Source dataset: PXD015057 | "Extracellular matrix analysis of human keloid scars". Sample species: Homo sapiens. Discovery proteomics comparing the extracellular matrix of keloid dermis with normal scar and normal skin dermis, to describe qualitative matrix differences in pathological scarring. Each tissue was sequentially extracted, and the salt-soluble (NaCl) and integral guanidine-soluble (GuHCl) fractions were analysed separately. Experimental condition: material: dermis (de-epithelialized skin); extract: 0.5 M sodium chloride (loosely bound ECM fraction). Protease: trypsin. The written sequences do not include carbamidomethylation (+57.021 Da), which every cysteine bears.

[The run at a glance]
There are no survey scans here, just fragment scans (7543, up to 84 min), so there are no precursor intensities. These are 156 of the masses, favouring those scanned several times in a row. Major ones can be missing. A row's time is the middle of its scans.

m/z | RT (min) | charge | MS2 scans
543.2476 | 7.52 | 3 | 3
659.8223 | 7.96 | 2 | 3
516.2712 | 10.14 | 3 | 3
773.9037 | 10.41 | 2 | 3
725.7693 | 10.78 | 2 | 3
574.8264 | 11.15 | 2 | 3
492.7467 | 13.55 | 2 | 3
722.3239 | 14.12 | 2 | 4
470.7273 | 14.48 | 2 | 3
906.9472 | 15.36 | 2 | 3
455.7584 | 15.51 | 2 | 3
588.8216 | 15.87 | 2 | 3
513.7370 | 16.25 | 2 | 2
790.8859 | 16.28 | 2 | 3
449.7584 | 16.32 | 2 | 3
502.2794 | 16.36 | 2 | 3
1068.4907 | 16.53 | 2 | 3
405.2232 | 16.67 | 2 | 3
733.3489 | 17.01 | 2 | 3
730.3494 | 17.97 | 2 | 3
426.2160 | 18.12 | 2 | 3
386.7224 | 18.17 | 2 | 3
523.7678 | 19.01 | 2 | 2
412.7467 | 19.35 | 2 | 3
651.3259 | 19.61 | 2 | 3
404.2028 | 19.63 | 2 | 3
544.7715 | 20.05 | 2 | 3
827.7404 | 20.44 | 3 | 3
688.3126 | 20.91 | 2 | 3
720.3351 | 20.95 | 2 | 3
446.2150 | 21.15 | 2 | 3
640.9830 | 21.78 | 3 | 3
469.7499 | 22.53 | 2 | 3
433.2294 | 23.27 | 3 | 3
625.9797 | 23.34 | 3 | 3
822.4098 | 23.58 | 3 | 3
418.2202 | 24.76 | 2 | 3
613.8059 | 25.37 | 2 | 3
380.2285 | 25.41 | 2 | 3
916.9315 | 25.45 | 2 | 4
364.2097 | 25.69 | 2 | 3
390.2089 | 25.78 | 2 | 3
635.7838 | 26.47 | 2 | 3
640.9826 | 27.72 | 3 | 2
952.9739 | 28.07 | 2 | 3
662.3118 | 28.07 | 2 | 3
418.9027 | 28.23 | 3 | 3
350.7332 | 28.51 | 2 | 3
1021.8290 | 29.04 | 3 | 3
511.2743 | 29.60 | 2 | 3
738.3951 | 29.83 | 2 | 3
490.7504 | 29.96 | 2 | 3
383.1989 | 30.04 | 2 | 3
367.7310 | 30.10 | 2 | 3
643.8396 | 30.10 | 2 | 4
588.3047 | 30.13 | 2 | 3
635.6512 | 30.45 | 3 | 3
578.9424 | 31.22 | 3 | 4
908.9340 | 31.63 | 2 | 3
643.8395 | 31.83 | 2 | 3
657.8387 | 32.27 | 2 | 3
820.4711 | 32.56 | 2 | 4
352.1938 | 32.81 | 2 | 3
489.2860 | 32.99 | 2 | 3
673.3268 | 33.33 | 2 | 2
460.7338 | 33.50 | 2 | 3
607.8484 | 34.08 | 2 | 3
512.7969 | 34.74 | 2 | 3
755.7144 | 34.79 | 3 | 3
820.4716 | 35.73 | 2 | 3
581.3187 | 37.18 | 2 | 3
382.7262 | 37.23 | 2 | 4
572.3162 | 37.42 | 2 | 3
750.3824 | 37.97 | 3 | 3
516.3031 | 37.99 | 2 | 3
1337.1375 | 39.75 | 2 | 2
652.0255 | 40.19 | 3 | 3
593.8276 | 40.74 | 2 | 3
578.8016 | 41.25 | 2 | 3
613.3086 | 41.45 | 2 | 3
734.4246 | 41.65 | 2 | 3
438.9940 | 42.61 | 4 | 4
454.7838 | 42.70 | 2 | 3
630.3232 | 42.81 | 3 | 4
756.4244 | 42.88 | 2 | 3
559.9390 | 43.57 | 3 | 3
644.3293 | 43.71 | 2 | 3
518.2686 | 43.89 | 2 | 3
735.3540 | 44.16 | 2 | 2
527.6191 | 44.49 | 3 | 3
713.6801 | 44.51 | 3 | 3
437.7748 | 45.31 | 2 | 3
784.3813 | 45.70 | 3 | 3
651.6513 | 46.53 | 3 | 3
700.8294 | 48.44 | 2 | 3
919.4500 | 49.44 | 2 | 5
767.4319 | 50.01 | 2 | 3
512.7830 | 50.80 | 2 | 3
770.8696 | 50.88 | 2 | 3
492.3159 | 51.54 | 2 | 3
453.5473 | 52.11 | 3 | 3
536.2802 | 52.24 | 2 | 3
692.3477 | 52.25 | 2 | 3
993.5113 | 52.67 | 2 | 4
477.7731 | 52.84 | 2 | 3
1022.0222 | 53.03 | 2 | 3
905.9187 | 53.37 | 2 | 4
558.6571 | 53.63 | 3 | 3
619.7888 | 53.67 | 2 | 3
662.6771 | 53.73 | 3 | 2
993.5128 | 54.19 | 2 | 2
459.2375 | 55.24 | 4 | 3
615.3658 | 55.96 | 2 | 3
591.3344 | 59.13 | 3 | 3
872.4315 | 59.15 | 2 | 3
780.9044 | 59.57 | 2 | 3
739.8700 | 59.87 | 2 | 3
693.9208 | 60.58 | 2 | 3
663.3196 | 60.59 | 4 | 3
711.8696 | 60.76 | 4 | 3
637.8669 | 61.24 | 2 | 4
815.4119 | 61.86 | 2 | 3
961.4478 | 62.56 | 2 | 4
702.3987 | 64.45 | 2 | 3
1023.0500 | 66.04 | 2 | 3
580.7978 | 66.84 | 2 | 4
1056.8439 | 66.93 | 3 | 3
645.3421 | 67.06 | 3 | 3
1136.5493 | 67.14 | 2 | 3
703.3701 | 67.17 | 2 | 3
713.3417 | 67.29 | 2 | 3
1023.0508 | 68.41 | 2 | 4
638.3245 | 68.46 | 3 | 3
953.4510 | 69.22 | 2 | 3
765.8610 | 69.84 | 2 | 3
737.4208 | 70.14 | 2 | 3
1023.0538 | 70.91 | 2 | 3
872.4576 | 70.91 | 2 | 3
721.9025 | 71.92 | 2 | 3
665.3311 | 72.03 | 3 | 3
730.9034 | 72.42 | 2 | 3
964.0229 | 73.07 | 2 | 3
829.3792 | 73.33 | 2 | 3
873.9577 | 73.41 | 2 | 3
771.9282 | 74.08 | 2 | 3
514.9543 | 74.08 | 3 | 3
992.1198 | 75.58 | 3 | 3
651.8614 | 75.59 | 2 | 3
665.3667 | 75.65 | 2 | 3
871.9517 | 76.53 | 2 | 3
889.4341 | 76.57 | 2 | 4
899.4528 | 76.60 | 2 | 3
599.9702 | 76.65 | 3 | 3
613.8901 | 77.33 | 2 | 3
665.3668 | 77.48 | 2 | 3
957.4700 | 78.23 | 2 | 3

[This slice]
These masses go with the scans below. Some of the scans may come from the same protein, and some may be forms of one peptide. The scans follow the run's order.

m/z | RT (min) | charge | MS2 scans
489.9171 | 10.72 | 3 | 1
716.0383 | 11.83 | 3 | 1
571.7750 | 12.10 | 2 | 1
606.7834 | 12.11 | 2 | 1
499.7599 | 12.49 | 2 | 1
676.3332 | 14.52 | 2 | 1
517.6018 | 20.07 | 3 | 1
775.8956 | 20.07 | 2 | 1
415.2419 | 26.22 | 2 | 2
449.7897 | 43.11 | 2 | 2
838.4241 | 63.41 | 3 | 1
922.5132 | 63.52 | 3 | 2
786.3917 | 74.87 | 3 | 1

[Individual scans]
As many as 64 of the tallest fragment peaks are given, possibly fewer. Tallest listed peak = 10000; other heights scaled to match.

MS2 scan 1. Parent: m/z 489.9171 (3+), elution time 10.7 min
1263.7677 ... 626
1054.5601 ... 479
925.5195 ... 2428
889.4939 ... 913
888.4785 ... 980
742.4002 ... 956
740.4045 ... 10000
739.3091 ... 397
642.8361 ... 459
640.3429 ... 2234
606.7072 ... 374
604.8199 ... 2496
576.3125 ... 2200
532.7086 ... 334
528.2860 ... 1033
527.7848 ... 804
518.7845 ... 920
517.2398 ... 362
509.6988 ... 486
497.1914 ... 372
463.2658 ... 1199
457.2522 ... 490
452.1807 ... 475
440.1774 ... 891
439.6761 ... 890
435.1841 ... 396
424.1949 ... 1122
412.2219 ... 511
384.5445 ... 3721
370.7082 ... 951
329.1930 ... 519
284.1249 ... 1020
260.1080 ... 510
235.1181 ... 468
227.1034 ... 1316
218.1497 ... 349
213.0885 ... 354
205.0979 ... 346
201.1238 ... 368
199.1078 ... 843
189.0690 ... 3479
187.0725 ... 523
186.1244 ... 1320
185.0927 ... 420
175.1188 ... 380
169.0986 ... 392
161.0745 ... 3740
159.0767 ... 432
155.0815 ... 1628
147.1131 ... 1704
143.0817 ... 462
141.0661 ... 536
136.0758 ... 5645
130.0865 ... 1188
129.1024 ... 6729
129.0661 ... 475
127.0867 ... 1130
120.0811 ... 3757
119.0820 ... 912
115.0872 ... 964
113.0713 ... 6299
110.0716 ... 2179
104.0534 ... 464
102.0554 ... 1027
Match: GMAGPEGKP[Oxidation]GLQGPR, 0.70
Source protein: Collagen alpha-1(VII) chain (COL7A1, Q02388), if the peptide is right
Fragment annotation:
1263.7677 ... 626 unknown
1054.5601 ... 479 y10
925.5195 ... 2428 y9
889.4939 ... 913 unknown
888.4785 ... 980 unknown
742.4002 ... 956 unknown
740.4045 ... 10000 y7
739.3091 ... 397 unknown
642.8361 ... 459 unknown
640.3429 ... 2234 y13²⁺
606.7072 ... 374 unknown
604.8199 ... 2496 y12²⁺
576.3125 ... 2200 y11²⁺
532.7086 ... 334 unknown
528.2860 ... 1033 y10²⁺ M+1
527.7848 ... 804 y10²⁺
518.7845 ... 920 y10-H2O²⁺
517.2398 ... 362 unknown
509.6988 ... 486 unknown
497.1914 ... 372 unknown
463.2658 ... 1199 y9²⁺
457.2522 ... 490 y4
452.1807 ... 475 unknown
440.1774 ... 891 unknown
439.6761 ... 890 unknown
435.1841 ... 396 unknown
424.1949 ... 1122 unknown
412.2219 ... 511 internal-PEGK
384.5445 ... 3721 unknown
370.7082 ... 951 y7²⁺
329.1930 ... 519 y3
284.1249 ... 1020 internal-GPE
260.1080 ... 510 b3
235.1181 ... 468 unknown
227.1034 ... 1316 unknown
218.1497 ... 349 unknown
213.0885 ... 354 unknown
205.0979 ... 346 unknown
201.1238 ... 368 unknown
199.1078 ... 843 unknown
189.0690 ... 3479 b2
187.0725 ... 523 unknown
186.1244 ... 1320 unknown
185.0927 ... 420 unknown
175.1188 ... 380 y1
169.0986 ... 392 unknown
161.0745 ... 3740 a2
159.0767 ... 432 unknown
155.0815 ... 1628 unknown
147.1131 ... 1704 unknown
143.0817 ... 462 unknown
141.0661 ... 536 unknown
136.0758 ... 5645 unknown
130.0865 ... 1188 unknown
129.1024 ... 6729 unknown
129.0661 ... 475 unknown
127.0867 ... 1130 unknown
120.0811 ... 3757 unknown
119.0820 ... 912 unknown
115.0872 ... 964 unknown
113.0713 ... 6299 unknown
110.0716 ... 2179 unknown
104.0534 ... 464 M immonium
102.0554 ... 1027 E immonium

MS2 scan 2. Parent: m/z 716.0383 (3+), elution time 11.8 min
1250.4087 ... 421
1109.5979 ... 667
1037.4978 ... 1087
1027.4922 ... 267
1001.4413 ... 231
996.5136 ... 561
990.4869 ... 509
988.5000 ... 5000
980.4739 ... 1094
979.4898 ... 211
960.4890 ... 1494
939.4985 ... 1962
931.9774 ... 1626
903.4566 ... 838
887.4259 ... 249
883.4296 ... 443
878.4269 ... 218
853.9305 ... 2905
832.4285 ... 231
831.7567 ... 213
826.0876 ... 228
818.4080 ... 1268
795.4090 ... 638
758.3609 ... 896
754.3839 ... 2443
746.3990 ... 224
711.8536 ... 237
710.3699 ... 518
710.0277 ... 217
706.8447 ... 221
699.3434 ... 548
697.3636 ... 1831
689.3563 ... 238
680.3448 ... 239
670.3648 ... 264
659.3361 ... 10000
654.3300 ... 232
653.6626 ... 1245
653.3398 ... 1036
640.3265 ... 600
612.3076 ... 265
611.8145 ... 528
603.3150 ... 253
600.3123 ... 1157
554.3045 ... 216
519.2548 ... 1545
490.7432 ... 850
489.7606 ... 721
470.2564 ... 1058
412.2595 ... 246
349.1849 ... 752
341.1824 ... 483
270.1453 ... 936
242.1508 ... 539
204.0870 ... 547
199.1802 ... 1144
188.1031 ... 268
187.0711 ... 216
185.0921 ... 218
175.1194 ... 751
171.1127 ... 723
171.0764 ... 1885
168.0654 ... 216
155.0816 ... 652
Match: GLP[Oxidation]GVAGRP[Oxidation]GAKGP[Oxidation]EGPP[Oxidation]GPTGR, 0.70
Source protein: Collagen alpha-1(VII) chain (COL7A1, Q02388), if the peptide is right
Fragment annotation:
1250.4087 ... 421 unknown
1109.5979 ... 667 unknown
1037.4978 ... 1087 unknown
1027.4922 ... 267 unknown
1001.4413 ... 231 unknown
996.5136 ... 561 unknown
990.4869 ... 509 unknown
988.5000 ... 5000 y21²⁺
980.4739 ... 1094 unknown
979.4898 ... 211 y21-H2O²⁺
960.4890 ... 1494 unknown
939.4985 ... 1962 unknown
931.9774 ... 1626 y20²⁺
903.4566 ... 838 unknown
887.4259 ... 249 unknown
883.4296 ... 443 y9
878.4269 ... 218 unknown
853.9305 ... 2905 y18²⁺
832.4285 ... 231 unknown
831.7567 ... 213 unknown
826.0876 ... 228 unknown
818.4080 ... 1268 y17²⁺
795.4090 ... 638 unknown
758.3609 ... 896 unknown
754.3839 ... 2443 y8
746.3990 ... 224 unknown
711.8536 ... 237 y15²⁺
710.3699 ... 518 parent-NH3³⁺
710.0277 ... 217 parent-H2O³⁺
706.8447 ... 221 unknown
699.3434 ... 548 unknown
697.3636 ... 1831 y7
689.3563 ... 238 unknown
680.3448 ... 239 unknown
670.3648 ... 264 unknown
659.3361 ... 10000 y21³⁺
654.3300 ... 232 unknown
653.6626 ... 1245 unknown
653.3398 ... 1036 unknown
640.3265 ... 600 unknown
612.3076 ... 265 unknown
611.8145 ... 528 unknown
603.3150 ... 253 unknown
600.3123 ... 1157 y6
554.3045 ... 216 internal-P[Oxidation]GVAGR
519.2548 ... 1545 unknown
490.7432 ... 850 unknown
489.7606 ... 721 unknown
470.2564 ... 1058 unknown
412.2595 ... 246 unknown
349.1849 ... 752 y7²⁺
341.1824 ... 483 b4
270.1453 ... 936 internal-P[Oxidation]GV
242.1508 ... 539 unknown
204.0870 ... 547 unknown
199.1802 ... 1144 unknown
188.1031 ... 268 unknown
187.0711 ... 216 unknown
185.0921 ... 218 unknown
175.1194 ... 751 y1
171.1127 ... 723 b2
171.0764 ... 1885 unknown
168.0654 ... 216 unknown
155.0816 ... 652 unknown

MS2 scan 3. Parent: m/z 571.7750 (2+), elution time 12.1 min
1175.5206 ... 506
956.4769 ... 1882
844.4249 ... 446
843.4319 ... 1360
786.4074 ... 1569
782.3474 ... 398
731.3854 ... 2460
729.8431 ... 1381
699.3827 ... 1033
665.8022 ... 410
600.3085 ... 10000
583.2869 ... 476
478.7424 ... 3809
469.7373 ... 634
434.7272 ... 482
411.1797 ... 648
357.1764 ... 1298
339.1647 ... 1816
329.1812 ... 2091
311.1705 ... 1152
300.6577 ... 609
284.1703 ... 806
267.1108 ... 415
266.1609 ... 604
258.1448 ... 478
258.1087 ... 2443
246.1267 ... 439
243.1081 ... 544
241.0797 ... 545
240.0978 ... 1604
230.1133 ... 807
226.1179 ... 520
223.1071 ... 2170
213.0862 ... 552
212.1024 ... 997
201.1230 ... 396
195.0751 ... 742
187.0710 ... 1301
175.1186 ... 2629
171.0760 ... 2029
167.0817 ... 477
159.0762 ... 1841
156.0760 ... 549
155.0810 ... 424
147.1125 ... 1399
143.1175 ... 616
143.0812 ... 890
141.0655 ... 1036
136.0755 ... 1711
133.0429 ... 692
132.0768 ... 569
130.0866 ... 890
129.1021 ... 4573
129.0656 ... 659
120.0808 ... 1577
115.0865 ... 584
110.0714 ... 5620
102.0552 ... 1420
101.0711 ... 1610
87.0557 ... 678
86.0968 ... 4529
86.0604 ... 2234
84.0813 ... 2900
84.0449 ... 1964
Match: GEP[Oxidation]GSVPNVDR, 0.90
Source protein: Collagen alpha-1(VII) chain (COL7A1, Q02388)
Fragment annotation:
1175.5206 ... 506 unknown
956.4769 ... 1882 y9
844.4249 ... 446 unknown
843.4319 ... 1360 y8
786.4074 ... 1569 y7
782.3474 ... 398 unknown
731.3854 ... 2460 unknown
729.8431 ... 1381 unknown
699.3827 ... 1033 y6
665.8022 ... 410 unknown
600.3085 ... 10000 y5
583.2869 ... 476 y5-NH3
478.7424 ... 3809 y9²⁺
469.7373 ... 634 y9-H2O²⁺
434.7272 ... 482 unknown
411.1797 ... 648 unknown
357.1764 ... 1298 internal-P[Oxidation]GSV
339.1647 ... 1816 unknown
329.1812 ... 2091 unknown
311.1705 ... 1152 internal-VPN
300.6577 ... 609 y5²⁺
284.1703 ... 806 unknown
267.1108 ... 415 unknown
266.1609 ... 604 unknown
258.1448 ... 478 unknown
258.1087 ... 2443 internal-P[Oxidation]GS
246.1267 ... 439 unknown
243.1081 ... 544 unknown
241.0797 ... 545 unknown
240.0978 ... 1604 internal-P[Oxidation]GS-H2O
230.1133 ... 807 unknown
226.1179 ... 520 unknown
223.1071 ... 2170 unknown
213.0862 ... 552 unknown
212.1024 ... 997 unknown
201.1230 ... 396 unknown
195.0751 ... 742 unknown
187.0710 ... 1301 b2
175.1186 ... 2629 y1
171.0760 ... 2029 unknown
167.0817 ... 477 unknown
159.0762 ... 1841 a2
156.0760 ... 549 unknown
155.0810 ... 424 unknown
147.1125 ... 1399 unknown
143.1175 ... 616 unknown
143.0812 ... 890 unknown
141.0655 ... 1036 unknown
136.0755 ... 1711 unknown
133.0429 ... 692 unknown
132.0768 ... 569 unknown
130.0866 ... 890 unknown
129.1021 ... 4573 unknown
129.0656 ... 659 unknown
120.0808 ... 1577 unknown
115.0865 ... 584 unknown
110.0714 ... 5620 unknown
102.0552 ... 1420 E immonium
101.0711 ... 1610 unknown
87.0557 ... 678 N immonium
86.0968 ... 4529 unknown
86.0604 ... 2234 unknown
84.0813 ... 2900 unknown
84.0449 ... 1964 E-H2O immonium

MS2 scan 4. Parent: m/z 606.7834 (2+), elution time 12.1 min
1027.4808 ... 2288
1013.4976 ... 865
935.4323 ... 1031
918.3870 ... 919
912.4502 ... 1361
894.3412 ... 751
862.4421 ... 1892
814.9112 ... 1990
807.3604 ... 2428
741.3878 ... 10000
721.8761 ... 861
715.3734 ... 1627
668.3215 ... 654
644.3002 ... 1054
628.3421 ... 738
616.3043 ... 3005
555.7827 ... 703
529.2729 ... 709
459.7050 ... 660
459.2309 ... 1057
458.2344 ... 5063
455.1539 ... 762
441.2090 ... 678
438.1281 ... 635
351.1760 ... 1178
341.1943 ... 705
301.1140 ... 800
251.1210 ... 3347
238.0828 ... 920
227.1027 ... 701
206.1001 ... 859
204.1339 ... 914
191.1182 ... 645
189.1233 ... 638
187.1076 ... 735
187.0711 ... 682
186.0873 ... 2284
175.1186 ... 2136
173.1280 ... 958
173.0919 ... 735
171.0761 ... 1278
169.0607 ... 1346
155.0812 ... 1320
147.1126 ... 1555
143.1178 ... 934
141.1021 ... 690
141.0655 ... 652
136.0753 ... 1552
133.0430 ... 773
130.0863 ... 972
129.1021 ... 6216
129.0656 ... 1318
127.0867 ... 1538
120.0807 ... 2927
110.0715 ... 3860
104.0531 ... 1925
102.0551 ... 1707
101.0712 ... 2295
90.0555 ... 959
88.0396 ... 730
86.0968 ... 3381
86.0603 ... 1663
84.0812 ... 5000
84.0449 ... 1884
Match: GQDGNP[Oxidation]GLPGER, 0.90
Source protein: Collagen alpha-1(VII) chain (COL7A1, Q02388)
Fragment annotation:
1027.4808 ... 2288 y10
1013.4976 ... 865 unknown
935.4323 ... 1031 unknown
918.3870 ... 919 unknown
912.4502 ... 1361 y9
894.3412 ... 751 unknown
862.4421 ... 1892 unknown
814.9112 ... 1990 unknown
807.3604 ... 2428 unknown
741.3878 ... 10000 y7
721.8761 ... 861 unknown
715.3734 ... 1627 unknown
668.3215 ... 654 unknown
644.3002 ... 1054 unknown
628.3421 ... 738 y6
616.3043 ... 3005 unknown
555.7827 ... 703 unknown
529.2729 ... 709 unknown
459.7050 ... 660 unknown
459.2309 ... 1057 unknown
458.2344 ... 5063 y4
455.1539 ... 762 b5-NH3
441.2090 ... 678 y4-NH3
438.1281 ... 635 unknown
351.1760 ... 1178 unknown
341.1943 ... 705 unknown
301.1140 ... 800 b3
251.1210 ... 3347 unknown
238.0828 ... 920 unknown
227.1027 ... 701 unknown
206.1001 ... 859 unknown
204.1339 ... 914 unknown
191.1182 ... 645 unknown
189.1233 ... 638 unknown
187.1076 ... 735 unknown
187.0711 ... 682 unknown
186.0873 ... 2284 b2
175.1186 ... 2136 y1
173.1280 ... 958 unknown
173.0919 ... 735 unknown
171.0761 ... 1278 unknown
169.0607 ... 1346 b2-NH3
155.0812 ... 1320 unknown
147.1126 ... 1555 unknown
143.1178 ... 934 unknown
141.1021 ... 690 unknown
141.0655 ... 652 unknown
136.0753 ... 1552 unknown
133.0430 ... 773 unknown
130.0863 ... 972 unknown
129.1021 ... 6216 unknown
129.0656 ... 1318 unknown
127.0867 ... 1538 unknown
120.0807 ... 2927 unknown
110.0715 ... 3860 unknown
104.0531 ... 1925 unknown
102.0551 ... 1707 E immonium
101.0712 ... 2295 Q immonium
90.0555 ... 959 unknown
88.0396 ... 730 D immonium
86.0968 ... 3381 L/I immonium
86.0603 ... 1663 unknown
84.0812 ... 5000 unknown
84.0449 ... 1884 E-H2O immonium

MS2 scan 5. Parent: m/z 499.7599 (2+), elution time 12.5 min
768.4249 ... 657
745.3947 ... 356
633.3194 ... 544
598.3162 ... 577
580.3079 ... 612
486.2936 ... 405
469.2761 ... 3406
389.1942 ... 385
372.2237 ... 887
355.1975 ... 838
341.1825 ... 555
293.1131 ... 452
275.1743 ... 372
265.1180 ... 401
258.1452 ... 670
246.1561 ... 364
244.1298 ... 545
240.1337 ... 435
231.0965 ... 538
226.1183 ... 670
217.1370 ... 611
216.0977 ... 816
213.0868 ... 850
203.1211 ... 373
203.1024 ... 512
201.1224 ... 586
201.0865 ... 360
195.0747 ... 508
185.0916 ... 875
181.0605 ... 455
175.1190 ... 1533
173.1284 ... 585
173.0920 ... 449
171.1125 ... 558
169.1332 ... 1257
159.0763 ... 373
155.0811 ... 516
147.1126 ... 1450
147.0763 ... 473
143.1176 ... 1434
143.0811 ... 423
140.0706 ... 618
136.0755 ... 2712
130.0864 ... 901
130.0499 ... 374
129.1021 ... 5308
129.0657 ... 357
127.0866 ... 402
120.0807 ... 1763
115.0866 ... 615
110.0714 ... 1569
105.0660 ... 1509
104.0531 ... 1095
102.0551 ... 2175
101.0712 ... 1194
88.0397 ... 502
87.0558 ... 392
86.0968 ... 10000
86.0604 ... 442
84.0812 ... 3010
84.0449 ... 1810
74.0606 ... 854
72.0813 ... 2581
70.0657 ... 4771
Match: ETGLEPPQK, 0.99
Source protein: Collagen alpha-1(VII) chain (COL7A1, Q02388)
Fragment annotation:
768.4249 ... 657 y7
745.3947 ... 356 unknown
633.3194 ... 544 unknown
598.3162 ... 577 y5
580.3079 ... 612 y5-H2O
486.2936 ... 405 unknown
469.2761 ... 3406 y4
389.1942 ... 385 unknown
372.2237 ... 887 y3
355.1975 ... 838 y3-NH3
341.1825 ... 555 unknown
293.1131 ... 452 unknown
275.1743 ... 372 y2
265.1180 ... 401 unknown
258.1452 ... 670 y2-NH3
246.1561 ... 364 unknown
244.1298 ... 545 unknown
240.1337 ... 435 unknown
231.0965 ... 538 b2
226.1183 ... 670 unknown
217.1370 ... 611 unknown
216.0977 ... 816 unknown
213.0868 ... 850 b2-H2O
203.1211 ... 373 unknown
203.1024 ... 512 a2
201.1224 ... 586 unknown
201.0865 ... 360 unknown
195.0747 ... 508 unknown
185.0916 ... 875 unknown
181.0605 ... 455 unknown
175.1190 ... 1533 unknown
173.1284 ... 585 unknown
173.0920 ... 449 unknown
171.1125 ... 558 unknown
169.1332 ... 1257 unknown
159.0763 ... 373 unknown
155.0811 ... 516 unknown
147.1126 ... 1450 y1
147.0763 ... 473 unknown
143.1176 ... 1434 unknown
143.0811 ... 423 unknown
140.0706 ... 618 unknown
136.0755 ... 2712 unknown
130.0864 ... 901 y1-NH3
130.0499 ... 374 unknown
129.1021 ... 5308 y1-H2O
129.0657 ... 357 unknown
127.0866 ... 402 unknown
120.0807 ... 1763 unknown
115.0866 ... 615 unknown
110.0714 ... 1569 unknown
105.0660 ... 1509 unknown
104.0531 ... 1095 unknown
102.0551 ... 2175 a1
101.0712 ... 1194 Q immonium
88.0397 ... 502 unknown
87.0558 ... 392 unknown
86.0968 ... 10000 L/I immonium
86.0604 ... 442 unknown
84.0812 ... 3010 K-NH3 immonium
84.0449 ... 1810 E-H2O immonium
74.0606 ... 854 T immonium
72.0813 ... 2581 unknown
70.0657 ... 4771 P immonium

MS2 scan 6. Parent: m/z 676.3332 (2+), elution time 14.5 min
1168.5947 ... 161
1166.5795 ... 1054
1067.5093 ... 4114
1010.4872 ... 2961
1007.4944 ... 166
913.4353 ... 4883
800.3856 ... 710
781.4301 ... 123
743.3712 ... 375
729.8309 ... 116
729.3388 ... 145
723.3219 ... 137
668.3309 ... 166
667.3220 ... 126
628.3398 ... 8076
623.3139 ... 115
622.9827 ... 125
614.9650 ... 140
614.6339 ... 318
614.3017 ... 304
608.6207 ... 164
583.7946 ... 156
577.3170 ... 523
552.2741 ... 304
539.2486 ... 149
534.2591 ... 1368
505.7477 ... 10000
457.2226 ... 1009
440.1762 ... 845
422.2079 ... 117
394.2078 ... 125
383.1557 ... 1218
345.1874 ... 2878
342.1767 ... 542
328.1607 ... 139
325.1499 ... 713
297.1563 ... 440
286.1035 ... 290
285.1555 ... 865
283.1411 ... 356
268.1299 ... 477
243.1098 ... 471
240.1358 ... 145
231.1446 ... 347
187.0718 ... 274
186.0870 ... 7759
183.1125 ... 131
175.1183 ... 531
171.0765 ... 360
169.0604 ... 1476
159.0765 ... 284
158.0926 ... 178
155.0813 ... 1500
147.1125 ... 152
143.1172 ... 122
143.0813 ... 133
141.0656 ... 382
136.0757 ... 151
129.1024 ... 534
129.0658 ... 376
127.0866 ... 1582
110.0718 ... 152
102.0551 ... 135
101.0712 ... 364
Match: GQVGPP[Oxidation]GDP[Oxidation]GLP[Oxidation]GR, 0.75
Source protein: Collagen alpha-1(VII) chain (COL7A1, Q02388), if the peptide is right
Fragment annotation:
1168.5947 ... 161 unknown
1166.5795 ... 1054 y12
1067.5093 ... 4114 y11
1010.4872 ... 2961 y10
1007.4944 ... 166 unknown
913.4353 ... 4883 y9
800.3856 ... 710 y8
781.4301 ... 123 unknown
743.3712 ... 375 y7
729.8309 ... 116 unknown
729.3388 ... 145 unknown
723.3219 ... 137 unknown
668.3309 ... 166 unknown
667.3220 ... 126 parent-H2O²⁺
628.3398 ... 8076 y6
623.3139 ... 115 unknown
622.9827 ... 125 unknown
614.9650 ... 140 unknown
614.6339 ... 318 unknown
614.3017 ... 304 unknown
608.6207 ... 164 unknown
583.7946 ... 156 y12²⁺
577.3170 ... 523 unknown
552.2741 ... 304 b6
539.2486 ... 149 unknown
534.2591 ... 1368 y11²⁺
505.7477 ... 10000 y10²⁺
457.2226 ... 1009 y9²⁺
440.1762 ... 845 unknown
422.2079 ... 117 unknown
394.2078 ... 125 unknown
383.1557 ... 1218 internal-PP[Oxidation]GD
345.1874 ... 2878 y3
342.1767 ... 542 b4
328.1607 ... 139 y3-NH3
325.1499 ... 713 b4-NH3
297.1563 ... 440 unknown
286.1035 ... 290 internal-P[Oxidation]GD
285.1555 ... 865 b3
283.1411 ... 356 unknown
268.1299 ... 477 b3-NH3
243.1098 ... 471 unknown
240.1358 ... 145 unknown
231.1446 ... 347 unknown
187.0718 ... 274 unknown
186.0870 ... 7759 b2
183.1125 ... 131 unknown
175.1183 ... 531 y1
171.0765 ... 360 internal-P[Oxidation]G
169.0604 ... 1476 b2-NH3
159.0765 ... 284 unknown
158.0926 ... 178 a2
155.0813 ... 1500 internal-GP
147.1125 ... 152 unknown
143.1172 ... 122 unknown
143.0813 ... 133 internal-P[Oxidation]G-CO
141.0656 ... 382 unknown
136.0757 ... 151 unknown
129.1024 ... 534 unknown
129.0658 ... 376 unknown
127.0866 ... 1582 internal-GP-CO
110.0718 ... 152 unknown
102.0551 ... 135 unknown
101.0712 ... 364 Q immonium

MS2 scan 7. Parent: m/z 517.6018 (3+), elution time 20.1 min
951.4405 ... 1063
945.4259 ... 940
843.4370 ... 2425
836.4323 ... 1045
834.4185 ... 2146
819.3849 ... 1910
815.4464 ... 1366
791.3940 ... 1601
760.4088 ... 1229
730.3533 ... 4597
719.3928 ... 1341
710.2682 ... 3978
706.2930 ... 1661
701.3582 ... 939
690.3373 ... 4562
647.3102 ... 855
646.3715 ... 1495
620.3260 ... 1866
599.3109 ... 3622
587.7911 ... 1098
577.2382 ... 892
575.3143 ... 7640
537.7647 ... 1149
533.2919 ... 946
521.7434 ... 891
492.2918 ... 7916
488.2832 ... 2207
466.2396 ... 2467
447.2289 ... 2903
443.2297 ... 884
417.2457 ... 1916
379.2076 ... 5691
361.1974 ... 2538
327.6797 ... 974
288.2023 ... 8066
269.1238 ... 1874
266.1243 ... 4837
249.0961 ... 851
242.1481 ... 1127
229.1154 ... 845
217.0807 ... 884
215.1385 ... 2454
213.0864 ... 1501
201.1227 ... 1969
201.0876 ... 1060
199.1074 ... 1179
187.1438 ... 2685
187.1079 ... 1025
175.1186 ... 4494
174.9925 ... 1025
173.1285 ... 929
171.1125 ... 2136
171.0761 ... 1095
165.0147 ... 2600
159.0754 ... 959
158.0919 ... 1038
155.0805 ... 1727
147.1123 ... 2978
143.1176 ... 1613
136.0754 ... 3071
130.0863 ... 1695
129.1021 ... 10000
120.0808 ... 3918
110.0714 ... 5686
Match: HQILPGNTDSAEIR, 0.99
Source protein: Collagen alpha-1(VII) chain (COL7A1, Q02388)
Fragment annotation:
951.4405 ... 1063 unknown
945.4259 ... 940 y9-NH3
843.4370 ... 2425 unknown
836.4323 ... 1045 unknown
834.4185 ... 2146 unknown
819.3849 ... 1910 unknown
815.4464 ... 1366 unknown
791.3940 ... 1601 y7
760.4088 ... 1229 b7
730.3533 ... 4597 unknown
719.3928 ... 1341 unknown
710.2682 ... 3978 unknown
706.2930 ... 1661 unknown
701.3582 ... 939 unknown
690.3373 ... 4562 y6
647.3102 ... 855 unknown
646.3715 ... 1495 b6
620.3260 ... 1866 unknown
599.3109 ... 3622 unknown
587.7911 ... 1098 unknown
577.2382 ... 892 unknown
575.3143 ... 7640 y5
537.7647 ... 1149 unknown
533.2919 ... 946 unknown
521.7434 ... 891 y10-NH3²⁺
492.2918 ... 7916 b4
488.2832 ... 2207 y4
466.2396 ... 2467 unknown
447.2289 ... 2903 unknown
443.2297 ... 884 unknown
417.2457 ... 1916 y3
379.2076 ... 5691 b3
361.1974 ... 2538 b3-H2O
327.6797 ... 974 unknown
288.2023 ... 8066 y2
269.1238 ... 1874 internal-PGN
266.1243 ... 4837 b2
249.0961 ... 851 b2-NH3
242.1481 ... 1127 internal-QI
229.1154 ... 845 unknown
217.0807 ... 884 internal-TD
215.1385 ... 2454 unknown
213.0864 ... 1501 unknown
201.1227 ... 1969 unknown
201.0876 ... 1060 internal-AE
199.1074 ... 1179 unknown
187.1438 ... 2685 unknown
187.1079 ... 1025 unknown
175.1186 ... 4494 y1
174.9925 ... 1025 unknown
173.1285 ... 929 unknown
171.1125 ... 2136 unknown
171.0761 ... 1095 unknown
165.0147 ... 2600 unknown
159.0754 ... 959 internal-SA
158.0919 ... 1038 y1-NH3
155.0805 ... 1727 internal-PG
147.1123 ... 2978 unknown
143.1176 ... 1613 unknown
136.0754 ... 3071 unknown
130.0863 ... 1695 unknown
129.1021 ... 10000 unknown
120.0808 ... 3918 unknown
110.0714 ... 5686 H immonium

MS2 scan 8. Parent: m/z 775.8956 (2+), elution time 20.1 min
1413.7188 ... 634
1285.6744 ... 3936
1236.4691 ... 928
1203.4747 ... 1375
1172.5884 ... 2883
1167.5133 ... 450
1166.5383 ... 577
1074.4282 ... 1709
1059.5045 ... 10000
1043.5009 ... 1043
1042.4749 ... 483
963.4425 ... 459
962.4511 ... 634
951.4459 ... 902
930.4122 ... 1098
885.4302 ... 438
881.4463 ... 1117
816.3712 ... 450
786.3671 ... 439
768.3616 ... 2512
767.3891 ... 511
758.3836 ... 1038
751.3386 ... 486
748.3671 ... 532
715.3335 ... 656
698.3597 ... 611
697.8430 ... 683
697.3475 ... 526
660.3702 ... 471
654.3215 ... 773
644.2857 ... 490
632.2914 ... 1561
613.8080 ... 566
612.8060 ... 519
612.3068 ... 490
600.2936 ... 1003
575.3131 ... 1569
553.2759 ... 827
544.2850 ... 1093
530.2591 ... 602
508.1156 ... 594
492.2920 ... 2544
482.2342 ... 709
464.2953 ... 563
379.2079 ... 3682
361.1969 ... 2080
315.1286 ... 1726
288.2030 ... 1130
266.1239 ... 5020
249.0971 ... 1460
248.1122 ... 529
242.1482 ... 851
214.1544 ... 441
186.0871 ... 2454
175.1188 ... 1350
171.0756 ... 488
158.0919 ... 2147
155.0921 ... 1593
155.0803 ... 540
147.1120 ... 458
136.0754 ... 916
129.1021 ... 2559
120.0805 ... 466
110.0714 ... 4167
The same neutral mass as scan 7, at another charge and at about the same time. The peaks in common include scan 7's b2, b3, b4, y1, y2 and y5.
Match: HQILPGNTDSAEIR, 0.99
Source protein: Collagen alpha-1(VII) chain (COL7A1, Q02388)
Fragment annotation:
1413.7188 ... 634 y13
1285.6744 ... 3936 y12
1236.4691 ... 928 unknown
1203.4747 ... 1375 unknown
1172.5884 ... 2883 y11
1167.5133 ... 450 unknown
1166.5383 ... 577 unknown
1074.4282 ... 1709 unknown
1059.5045 ... 10000 y10
1043.5009 ... 1043 unknown
1042.4749 ... 483 y10-NH3
963.4425 ... 459 unknown
962.4511 ... 634 y9
951.4459 ... 902 unknown
930.4122 ... 1098 unknown
885.4302 ... 438 unknown
881.4463 ... 1117 unknown
816.3712 ... 450 unknown
786.3671 ... 439 unknown
768.3616 ... 2512 unknown
767.3891 ... 511 parent-NH3²⁺
758.3836 ... 1038 unknown
751.3386 ... 486 unknown
748.3671 ... 532 unknown
715.3335 ... 656 unknown
698.3597 ... 611 y13-H2O²⁺
697.8430 ... 683 unknown
697.3475 ... 526 unknown
660.3702 ... 471 unknown
654.3215 ... 773 unknown
644.2857 ... 490 unknown
632.2914 ... 1561 unknown
613.8080 ... 566 unknown
612.8060 ... 519 unknown
612.3068 ... 490 unknown
600.2936 ... 1003 unknown
575.3131 ... 1569 y5
553.2759 ... 827 unknown
544.2850 ... 1093 unknown
530.2591 ... 602 y10²⁺
508.1156 ... 594 unknown
492.2920 ... 2544 b4
482.2342 ... 709 unknown
464.2953 ... 563 a4
379.2079 ... 3682 b3
361.1969 ... 2080 b3-H2O
315.1286 ... 1726 unknown
288.2030 ... 1130 y2
266.1239 ... 5020 b2
249.0971 ... 1460 b2-NH3
248.1122 ... 529 b2-H2O
242.1482 ... 851 internal-QI
214.1544 ... 441 internal-QI-CO
186.0871 ... 2454 unknown
175.1188 ... 1350 y1
171.0756 ... 488 unknown
158.0919 ... 2147 y1-NH3
155.0921 ... 1593 unknown
155.0803 ... 540 internal-PG
147.1120 ... 458 unknown
136.0754 ... 916 unknown
129.1021 ... 2559 unknown
120.0805 ... 466 unknown
110.0714 ... 4167 H immonium

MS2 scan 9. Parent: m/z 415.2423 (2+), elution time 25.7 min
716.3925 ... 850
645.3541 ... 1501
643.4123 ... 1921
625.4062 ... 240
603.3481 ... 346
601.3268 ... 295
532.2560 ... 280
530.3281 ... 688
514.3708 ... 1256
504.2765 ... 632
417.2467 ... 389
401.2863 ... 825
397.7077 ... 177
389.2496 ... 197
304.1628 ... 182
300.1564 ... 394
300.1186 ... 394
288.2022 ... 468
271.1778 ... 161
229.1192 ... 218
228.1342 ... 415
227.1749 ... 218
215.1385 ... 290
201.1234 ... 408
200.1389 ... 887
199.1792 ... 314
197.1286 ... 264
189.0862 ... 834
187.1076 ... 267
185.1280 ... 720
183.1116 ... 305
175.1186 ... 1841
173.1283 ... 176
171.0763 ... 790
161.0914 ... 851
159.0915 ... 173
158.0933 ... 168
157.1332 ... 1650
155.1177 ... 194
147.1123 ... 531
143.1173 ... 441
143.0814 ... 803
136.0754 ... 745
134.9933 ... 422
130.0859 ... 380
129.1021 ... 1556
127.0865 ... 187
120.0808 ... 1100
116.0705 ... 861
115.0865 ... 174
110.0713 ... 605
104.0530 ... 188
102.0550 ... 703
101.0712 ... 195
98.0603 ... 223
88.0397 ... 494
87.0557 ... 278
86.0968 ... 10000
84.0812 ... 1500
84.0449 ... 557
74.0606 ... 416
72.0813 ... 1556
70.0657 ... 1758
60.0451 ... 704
Match: LADLIER, 0.90
Fragment annotation:
716.3925 ... 850 y6
645.3541 ... 1501 y5
643.4123 ... 1921 unknown
625.4062 ... 240 unknown
603.3481 ... 346 unknown
601.3268 ... 295 unknown
532.2560 ... 280 unknown
530.3281 ... 688 y4
514.3708 ... 1256 unknown
504.2765 ... 632 unknown
417.2467 ... 389 y3
401.2863 ... 825 unknown
397.7077 ... 177 unknown
389.2496 ... 197 unknown
304.1628 ... 182 y2
300.1564 ... 394 b3
300.1186 ... 394 unknown
288.2022 ... 468 unknown
271.1778 ... 161 unknown
229.1192 ... 218 unknown
228.1342 ... 415 unknown
227.1749 ... 218 unknown
215.1385 ... 290 unknown
201.1234 ... 408 unknown
200.1389 ... 887 unknown
199.1792 ... 314 unknown
197.1286 ... 264 unknown
189.0862 ... 834 unknown
187.1076 ... 267 unknown
185.1280 ... 720 b2
183.1116 ... 305 unknown
175.1186 ... 1841 y1
173.1283 ... 176 unknown
171.0763 ... 790 unknown
161.0914 ... 851 unknown
159.0915 ... 173 unknown
158.0933 ... 168 y1-NH3
157.1332 ... 1650 a2
155.1177 ... 194 unknown
147.1123 ... 531 unknown
143.1173 ... 441 unknown
143.0814 ... 803 unknown
136.0754 ... 745 unknown
134.9933 ... 422 unknown
130.0859 ... 380 unknown
129.1021 ... 1556 unknown
127.0865 ... 187 unknown
120.0808 ... 1100 unknown
116.0705 ... 861 unknown
115.0865 ... 174 unknown
110.0713 ... 605 unknown
104.0530 ... 188 unknown
102.0550 ... 703 E immonium
101.0712 ... 195 unknown
98.0603 ... 223 unknown
88.0397 ... 494 D immonium
87.0557 ... 278 unknown
86.0968 ... 10000 L/I immonium
84.0812 ... 1500 unknown
84.0449 ... 557 E-H2O immonium
74.0606 ... 416 unknown
72.0813 ... 1556 unknown
70.0657 ... 1758 unknown
60.0451 ... 704 unknown

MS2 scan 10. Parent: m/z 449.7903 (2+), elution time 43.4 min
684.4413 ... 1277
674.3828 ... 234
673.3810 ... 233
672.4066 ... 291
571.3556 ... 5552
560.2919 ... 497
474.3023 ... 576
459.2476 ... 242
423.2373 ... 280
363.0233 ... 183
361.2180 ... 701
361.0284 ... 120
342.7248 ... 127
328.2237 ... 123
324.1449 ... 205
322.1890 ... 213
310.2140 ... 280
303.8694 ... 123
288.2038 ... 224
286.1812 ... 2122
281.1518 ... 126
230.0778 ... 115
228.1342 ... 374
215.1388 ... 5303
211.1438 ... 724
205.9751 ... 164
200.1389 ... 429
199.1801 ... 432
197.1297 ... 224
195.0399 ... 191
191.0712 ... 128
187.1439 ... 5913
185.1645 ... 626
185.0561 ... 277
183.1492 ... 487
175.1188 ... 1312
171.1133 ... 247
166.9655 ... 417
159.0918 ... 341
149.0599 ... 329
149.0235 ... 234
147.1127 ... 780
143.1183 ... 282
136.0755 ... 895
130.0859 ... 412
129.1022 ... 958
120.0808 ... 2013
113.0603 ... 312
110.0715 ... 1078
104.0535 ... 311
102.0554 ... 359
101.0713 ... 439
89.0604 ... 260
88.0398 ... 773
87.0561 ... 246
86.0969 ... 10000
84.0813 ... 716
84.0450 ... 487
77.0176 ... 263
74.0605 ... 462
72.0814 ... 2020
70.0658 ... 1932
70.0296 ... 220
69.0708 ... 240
Match: TLLPLVSR, 0.99
Source protein: Collagen alpha-1(VII) chain (COL7A1, Q02388)
Fragment annotation:
684.4413 ... 1277 y6
674.3828 ... 234 unknown
673.3810 ... 233 unknown
672.4066 ... 291 unknown
571.3556 ... 5552 y5
560.2919 ... 497 unknown
474.3023 ... 576 y4
459.2476 ... 242 unknown
423.2373 ... 280 unknown
363.0233 ... 183 unknown
361.2180 ... 701 y3
361.0284 ... 120 unknown
342.7248 ... 127 y6²⁺
328.2237 ... 123 b3
324.1449 ... 205 unknown
322.1890 ... 213 unknown
310.2140 ... 280 b3-H2O
303.8694 ... 123 unknown
288.2038 ... 224 unknown
286.1812 ... 2122 y5²⁺
281.1518 ... 126 unknown
230.0778 ... 115 unknown
228.1342 ... 374 unknown
215.1388 ... 5303 b2
211.1438 ... 724 internal-LP
205.9751 ... 164 unknown
200.1389 ... 429 unknown
199.1801 ... 432 unknown
197.1297 ... 224 b2-H2O
195.0399 ... 191 unknown
191.0712 ... 128 unknown
187.1439 ... 5913 a2
185.1645 ... 626 unknown
185.0561 ... 277 unknown
183.1492 ... 487 internal-LP-CO
175.1188 ... 1312 y1
171.1133 ... 247 unknown
166.9655 ... 417 unknown
159.0918 ... 341 unknown
149.0599 ... 329 unknown
149.0235 ... 234 unknown
147.1127 ... 780 unknown
143.1183 ... 282 unknown
136.0755 ... 895 unknown
130.0859 ... 412 unknown
129.1022 ... 958 unknown
120.0808 ... 2013 unknown
113.0603 ... 312 unknown
110.0715 ... 1078 unknown
104.0535 ... 311 unknown
102.0554 ... 359 unknown
101.0713 ... 439 unknown
89.0604 ... 260 unknown
88.0398 ... 773 unknown
87.0561 ... 246 unknown
86.0969 ... 10000 L/I immonium
84.0813 ... 716 unknown
84.0450 ... 487 unknown
77.0176 ... 263 unknown
74.0605 ... 462 a1
72.0814 ... 2020 V immonium
70.0658 ... 1932 P immonium
70.0296 ... 220 unknown
69.0708 ... 240 unknown

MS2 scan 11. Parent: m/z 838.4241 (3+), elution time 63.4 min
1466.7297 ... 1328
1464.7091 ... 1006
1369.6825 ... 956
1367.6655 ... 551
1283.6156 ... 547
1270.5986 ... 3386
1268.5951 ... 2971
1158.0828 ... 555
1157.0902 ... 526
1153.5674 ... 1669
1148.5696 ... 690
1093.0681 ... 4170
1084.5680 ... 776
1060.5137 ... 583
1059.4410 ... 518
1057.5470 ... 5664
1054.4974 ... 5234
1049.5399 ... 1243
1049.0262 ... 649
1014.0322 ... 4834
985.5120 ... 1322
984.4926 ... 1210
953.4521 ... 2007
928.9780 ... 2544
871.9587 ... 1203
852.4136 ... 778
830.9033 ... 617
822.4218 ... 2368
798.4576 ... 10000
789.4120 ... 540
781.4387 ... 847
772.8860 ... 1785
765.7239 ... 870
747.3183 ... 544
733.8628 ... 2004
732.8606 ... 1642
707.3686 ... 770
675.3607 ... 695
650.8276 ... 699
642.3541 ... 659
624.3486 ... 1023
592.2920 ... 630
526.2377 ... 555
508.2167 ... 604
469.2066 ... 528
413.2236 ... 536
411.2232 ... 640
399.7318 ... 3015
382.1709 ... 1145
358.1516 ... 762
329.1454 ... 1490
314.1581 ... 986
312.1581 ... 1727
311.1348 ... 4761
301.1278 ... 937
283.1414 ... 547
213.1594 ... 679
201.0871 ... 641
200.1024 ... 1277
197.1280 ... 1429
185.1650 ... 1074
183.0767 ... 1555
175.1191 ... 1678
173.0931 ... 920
Match: EAQASGLNVVMLGMAGADPEQLRR, 0.99
Source protein: Collagen alpha-1(VII) chain (COL7A1, Q02388)
Fragment annotation:
1466.7297 ... 1328 unknown
1464.7091 ... 1006 unknown
1369.6825 ... 956 unknown
1367.6655 ... 551 unknown
1283.6156 ... 547 y12-NH3
1270.5986 ... 3386 unknown
1268.5951 ... 2971 unknown
1158.0828 ... 555 unknown
1157.0902 ... 526 y22²⁺
1153.5674 ... 1669 unknown
1148.5696 ... 690 y22-NH3²⁺
1093.0681 ... 4170 y21²⁺
1084.5680 ... 776 unknown
1060.5137 ... 583 unknown
1059.4410 ... 518 unknown
1057.5470 ... 5664 y20²⁺
1054.4974 ... 5234 unknown
1049.5399 ... 1243 unknown
1049.0262 ... 649 y20-NH3²⁺
1014.0322 ... 4834 y19²⁺
985.5120 ... 1322 y18²⁺
984.4926 ... 1210 unknown
953.4521 ... 2007 unknown
928.9780 ... 2544 y17²⁺
871.9587 ... 1203 y16²⁺
852.4136 ... 778 b9-H2O
830.9033 ... 617 unknown
822.4218 ... 2368 y15²⁺
798.4576 ... 10000 y6
789.4120 ... 540 unknown
781.4387 ... 847 y6-NH3
772.8860 ... 1785 y14²⁺
765.7239 ... 870 unknown
747.3183 ... 544 unknown
733.8628 ... 2004 unknown
732.8606 ... 1642 unknown
707.3686 ... 770 y13²⁺
675.3607 ... 695 unknown
650.8276 ... 699 y12²⁺
642.3541 ... 659 unknown
624.3486 ... 1023 internal-PEQLR
592.2920 ... 630 unknown
526.2377 ... 555 unknown
508.2167 ... 604 unknown
469.2066 ... 528 b5-H2O
413.2236 ... 536 unknown
411.2232 ... 640 unknown
399.7318 ... 3015 y6²⁺
382.1709 ... 1145 b4-H2O
358.1516 ... 762 unknown
329.1454 ... 1490 b3
314.1581 ... 986 unknown
312.1581 ... 1727 unknown
311.1348 ... 4761 b3-H2O
301.1278 ... 937 unknown
283.1414 ... 547 unknown
213.1594 ... 679 unknown
201.0871 ... 641 b2
200.1024 ... 1277 internal-AQ
197.1280 ... 1429 unknown
185.1650 ... 1074 unknown
183.0767 ... 1555 b2-H2O
175.1191 ... 1678 y1
173.0931 ... 920 a2

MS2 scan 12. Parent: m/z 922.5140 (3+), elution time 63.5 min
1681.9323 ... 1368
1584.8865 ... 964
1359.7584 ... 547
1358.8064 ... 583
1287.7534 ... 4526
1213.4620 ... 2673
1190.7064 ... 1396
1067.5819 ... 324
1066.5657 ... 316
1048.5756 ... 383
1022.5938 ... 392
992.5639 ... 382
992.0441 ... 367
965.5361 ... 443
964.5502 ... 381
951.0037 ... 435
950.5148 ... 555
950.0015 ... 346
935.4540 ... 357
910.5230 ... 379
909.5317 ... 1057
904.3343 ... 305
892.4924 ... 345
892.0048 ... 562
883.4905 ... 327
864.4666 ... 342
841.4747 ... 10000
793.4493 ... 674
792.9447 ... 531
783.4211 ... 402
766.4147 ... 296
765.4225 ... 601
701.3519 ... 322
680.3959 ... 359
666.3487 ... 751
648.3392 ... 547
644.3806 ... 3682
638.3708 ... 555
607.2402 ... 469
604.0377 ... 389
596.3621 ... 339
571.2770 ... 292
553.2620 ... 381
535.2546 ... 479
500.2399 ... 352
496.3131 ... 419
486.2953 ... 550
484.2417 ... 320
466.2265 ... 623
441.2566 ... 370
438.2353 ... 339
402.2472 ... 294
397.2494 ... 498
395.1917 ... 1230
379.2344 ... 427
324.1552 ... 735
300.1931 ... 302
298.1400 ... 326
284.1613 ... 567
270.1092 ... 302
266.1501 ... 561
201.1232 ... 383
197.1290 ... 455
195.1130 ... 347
Match: EGTPVSIVVTTPPEAPPALGTLHVVQR, 0.99
Source protein: Collagen alpha-1(VII) chain (COL7A1, Q02388)
Fragment annotation:
1681.9323 ... 1368 y16
1584.8865 ... 964 y15
1359.7584 ... 547 unknown
1358.8064 ... 583 y13
1287.7534 ... 4526 y12
1213.4620 ... 2673 unknown
1190.7064 ... 1396 y11
1067.5819 ... 324 unknown
1066.5657 ... 316 b11-H2O
1048.5756 ... 383 unknown
1022.5938 ... 392 y9
992.5639 ... 382 unknown
992.0441 ... 367 y19²⁺
965.5361 ... 443 b10-H2O
964.5502 ... 381 unknown
951.0037 ... 435 unknown
950.5148 ... 555 unknown
950.0015 ... 346 unknown
935.4540 ... 357 unknown
910.5230 ... 379 unknown
909.5317 ... 1057 y8
904.3343 ... 305 unknown
892.4924 ... 345 y8-NH3
892.0048 ... 562 y17²⁺
883.4905 ... 327 y17-NH3²⁺
864.4666 ... 342 b9-H2O
841.4747 ... 10000 y16²⁺
793.4493 ... 674 y15²⁺ M+1
792.9447 ... 531 y15²⁺
783.4211 ... 402 b8
766.4147 ... 296 unknown
765.4225 ... 601 b8-H2O
701.3519 ... 322 unknown
680.3959 ... 359 unknown
666.3487 ... 751 b7-H2O
648.3392 ... 547 unknown
644.3806 ... 3682 y12²⁺
638.3708 ... 555 y5
607.2402 ... 469 unknown
604.0377 ... 389 unknown
596.3621 ... 339 unknown
571.2770 ... 292 b6
553.2620 ... 381 b6-H2O
535.2546 ... 479 unknown
500.2399 ... 352 unknown
496.3131 ... 419 internal-PVSIV
486.2953 ... 550 unknown
484.2417 ... 320 b5
466.2265 ... 623 b5-H2O
441.2566 ... 370 unknown
438.2353 ... 339 unknown
402.2472 ... 294 y3
397.2494 ... 498 unknown
395.1917 ... 1230 internal-PPEA
379.2344 ... 427 internal-PPAL
324.1552 ... 735 internal-PPE
300.1931 ... 302 internal-VSI
298.1400 ... 326 internal-PEA
284.1613 ... 567 internal-PVS
270.1092 ... 302 b3-H2O
266.1501 ... 561 internal-APP
201.1232 ... 383 internal-SI
197.1290 ... 455 internal-PV
195.1130 ... 347 internal-PP

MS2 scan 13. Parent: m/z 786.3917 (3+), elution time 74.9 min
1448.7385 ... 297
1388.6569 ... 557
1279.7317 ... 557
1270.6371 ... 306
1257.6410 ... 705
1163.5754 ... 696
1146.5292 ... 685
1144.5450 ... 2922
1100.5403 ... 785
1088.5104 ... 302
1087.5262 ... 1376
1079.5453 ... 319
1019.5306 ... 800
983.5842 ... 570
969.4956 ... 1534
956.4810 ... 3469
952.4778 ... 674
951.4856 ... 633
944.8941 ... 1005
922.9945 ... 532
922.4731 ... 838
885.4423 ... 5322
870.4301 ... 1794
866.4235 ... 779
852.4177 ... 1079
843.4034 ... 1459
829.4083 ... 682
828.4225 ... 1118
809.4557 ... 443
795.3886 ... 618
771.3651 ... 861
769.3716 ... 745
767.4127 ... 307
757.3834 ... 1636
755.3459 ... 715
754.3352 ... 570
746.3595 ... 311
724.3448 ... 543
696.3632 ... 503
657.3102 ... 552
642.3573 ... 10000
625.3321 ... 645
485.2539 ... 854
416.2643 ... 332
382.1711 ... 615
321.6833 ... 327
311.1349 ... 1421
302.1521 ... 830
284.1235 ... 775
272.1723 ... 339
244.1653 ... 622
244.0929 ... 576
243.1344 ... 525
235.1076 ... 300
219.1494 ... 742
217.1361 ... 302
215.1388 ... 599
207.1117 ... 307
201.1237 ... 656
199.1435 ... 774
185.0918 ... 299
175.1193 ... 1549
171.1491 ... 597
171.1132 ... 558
Relative to scan 11, the neutral mass is about 156.10 Da lighter. The peaks in common include scan 11's y1. Moved by the same mass, divided by the ion's charge: scan 11's y6 to 642.3573 (y5 here), y6²⁺ to 321.6833 (y5²⁺ here).
Match: EAQASGLNVVMLGMAGADPEQLR, 0.99
Source protein: Collagen alpha-1(VII) chain (COL7A1, Q02388)
Fragment annotation:
1448.7385 ... 297 unknown
1388.6569 ... 557 y13
1279.7317 ... 557 unknown
1270.6371 ... 306 b13
1257.6410 ... 705 y12
1163.5754 ... 696 unknown
1146.5292 ... 685 unknown
1144.5450 ... 2922 y11
1100.5403 ... 785 b11
1088.5104 ... 302 unknown
1087.5262 ... 1376 y10
1079.5453 ... 319 unknown
1019.5306 ... 800 unknown
983.5842 ... 570 unknown
969.4956 ... 1534 b10
956.4810 ... 3469 y9
952.4778 ... 674 b10-NH3
951.4856 ... 633 b10-H2O
944.8941 ... 1005 unknown
922.9945 ... 532 unknown
922.4731 ... 838 unknown
885.4423 ... 5322 y8
870.4301 ... 1794 b9
866.4235 ... 779 unknown
852.4177 ... 1079 b9-H2O
843.4034 ... 1459 unknown
829.4083 ... 682 unknown
828.4225 ... 1118 y7
809.4557 ... 443 unknown
795.3886 ... 618 unknown
771.3651 ... 861 b8
769.3716 ... 745 unknown
767.4127 ... 307 unknown
757.3834 ... 1636 y6
755.3459 ... 715 unknown
754.3352 ... 570 b8-NH3
746.3595 ... 311 unknown
724.3448 ... 543 unknown
696.3632 ... 503 unknown
657.3102 ... 552 b7
642.3573 ... 10000 y5
625.3321 ... 645 y5-NH3
485.2539 ... 854 unknown
416.2643 ... 332 y3
382.1711 ... 615 b4-H2O
321.6833 ... 327 y5²⁺
311.1349 ... 1421 b3-H2O
302.1521 ... 830 internal-MLG
284.1235 ... 775 internal-ADP
272.1723 ... 339 unknown
244.1653 ... 622 unknown
244.0929 ... 576 internal-GAD
243.1344 ... 525 unknown
235.1076 ... 300 unknown
219.1494 ... 742 unknown
217.1361 ... 302 unknown
215.1388 ... 599 unknown
207.1117 ... 307 unknown
201.1237 ... 656 unknown
199.1435 ... 774 internal-VV
185.0918 ... 299 unknown
175.1193 ... 1549 y1
171.1491 ... 597 internal-VV-CO
171.1132 ... 558 internal-GL

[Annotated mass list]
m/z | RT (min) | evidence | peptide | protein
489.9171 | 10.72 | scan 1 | GMAGPEGKP[Oxidation]GLQGPR (uncertain) | COL7A1, if the peptide is right
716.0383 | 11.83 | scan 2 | GLP[Oxidation]GVAGRP[Oxidation]GAKGP[Oxidation]EGPP[Oxidation]GPTGR (uncertain) | COL7A1, if the peptide is right
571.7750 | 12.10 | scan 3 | GEP[Oxidation]GSVPNVDR | COL7A1
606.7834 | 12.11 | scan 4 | GQDGNP[Oxidation]GLPGER | COL7A1
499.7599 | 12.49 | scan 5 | ETGLEPPQK | COL7A1
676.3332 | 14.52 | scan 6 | GQVGPP[Oxidation]GDP[Oxidation]GLP[Oxidation]GR (uncertain) | COL7A1, if the peptide is right
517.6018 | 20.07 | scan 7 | HQILPGNTDSAEIR | COL7A1
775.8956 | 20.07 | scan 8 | HQILPGNTDSAEIR | COL7A1
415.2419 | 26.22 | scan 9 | LADLIER | -
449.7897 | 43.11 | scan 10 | TLLPLVSR | COL7A1
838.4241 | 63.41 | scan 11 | EAQASGLNVVMLGMAGADPEQLRR | COL7A1
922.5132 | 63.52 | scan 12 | EGTPVSIVVTTPPEAPPALGTLHVVQR | COL7A1
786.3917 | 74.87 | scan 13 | EAQASGLNVVMLGMAGADPEQLR | COL7A1

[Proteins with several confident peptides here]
- Scans 3, 4, 5, 7, 8, 10, 11, 12 and 13: 8 peptides of Collagen alpha-1(VII) chain (COL7A1, Q02388). These scans cover residues 206-213, 451-459, 819-832, 852-878, 1179-1202, 1934-1944 and 2147-2158 of its 2944 residues. Scans 1, 2 and 6 may belong here too.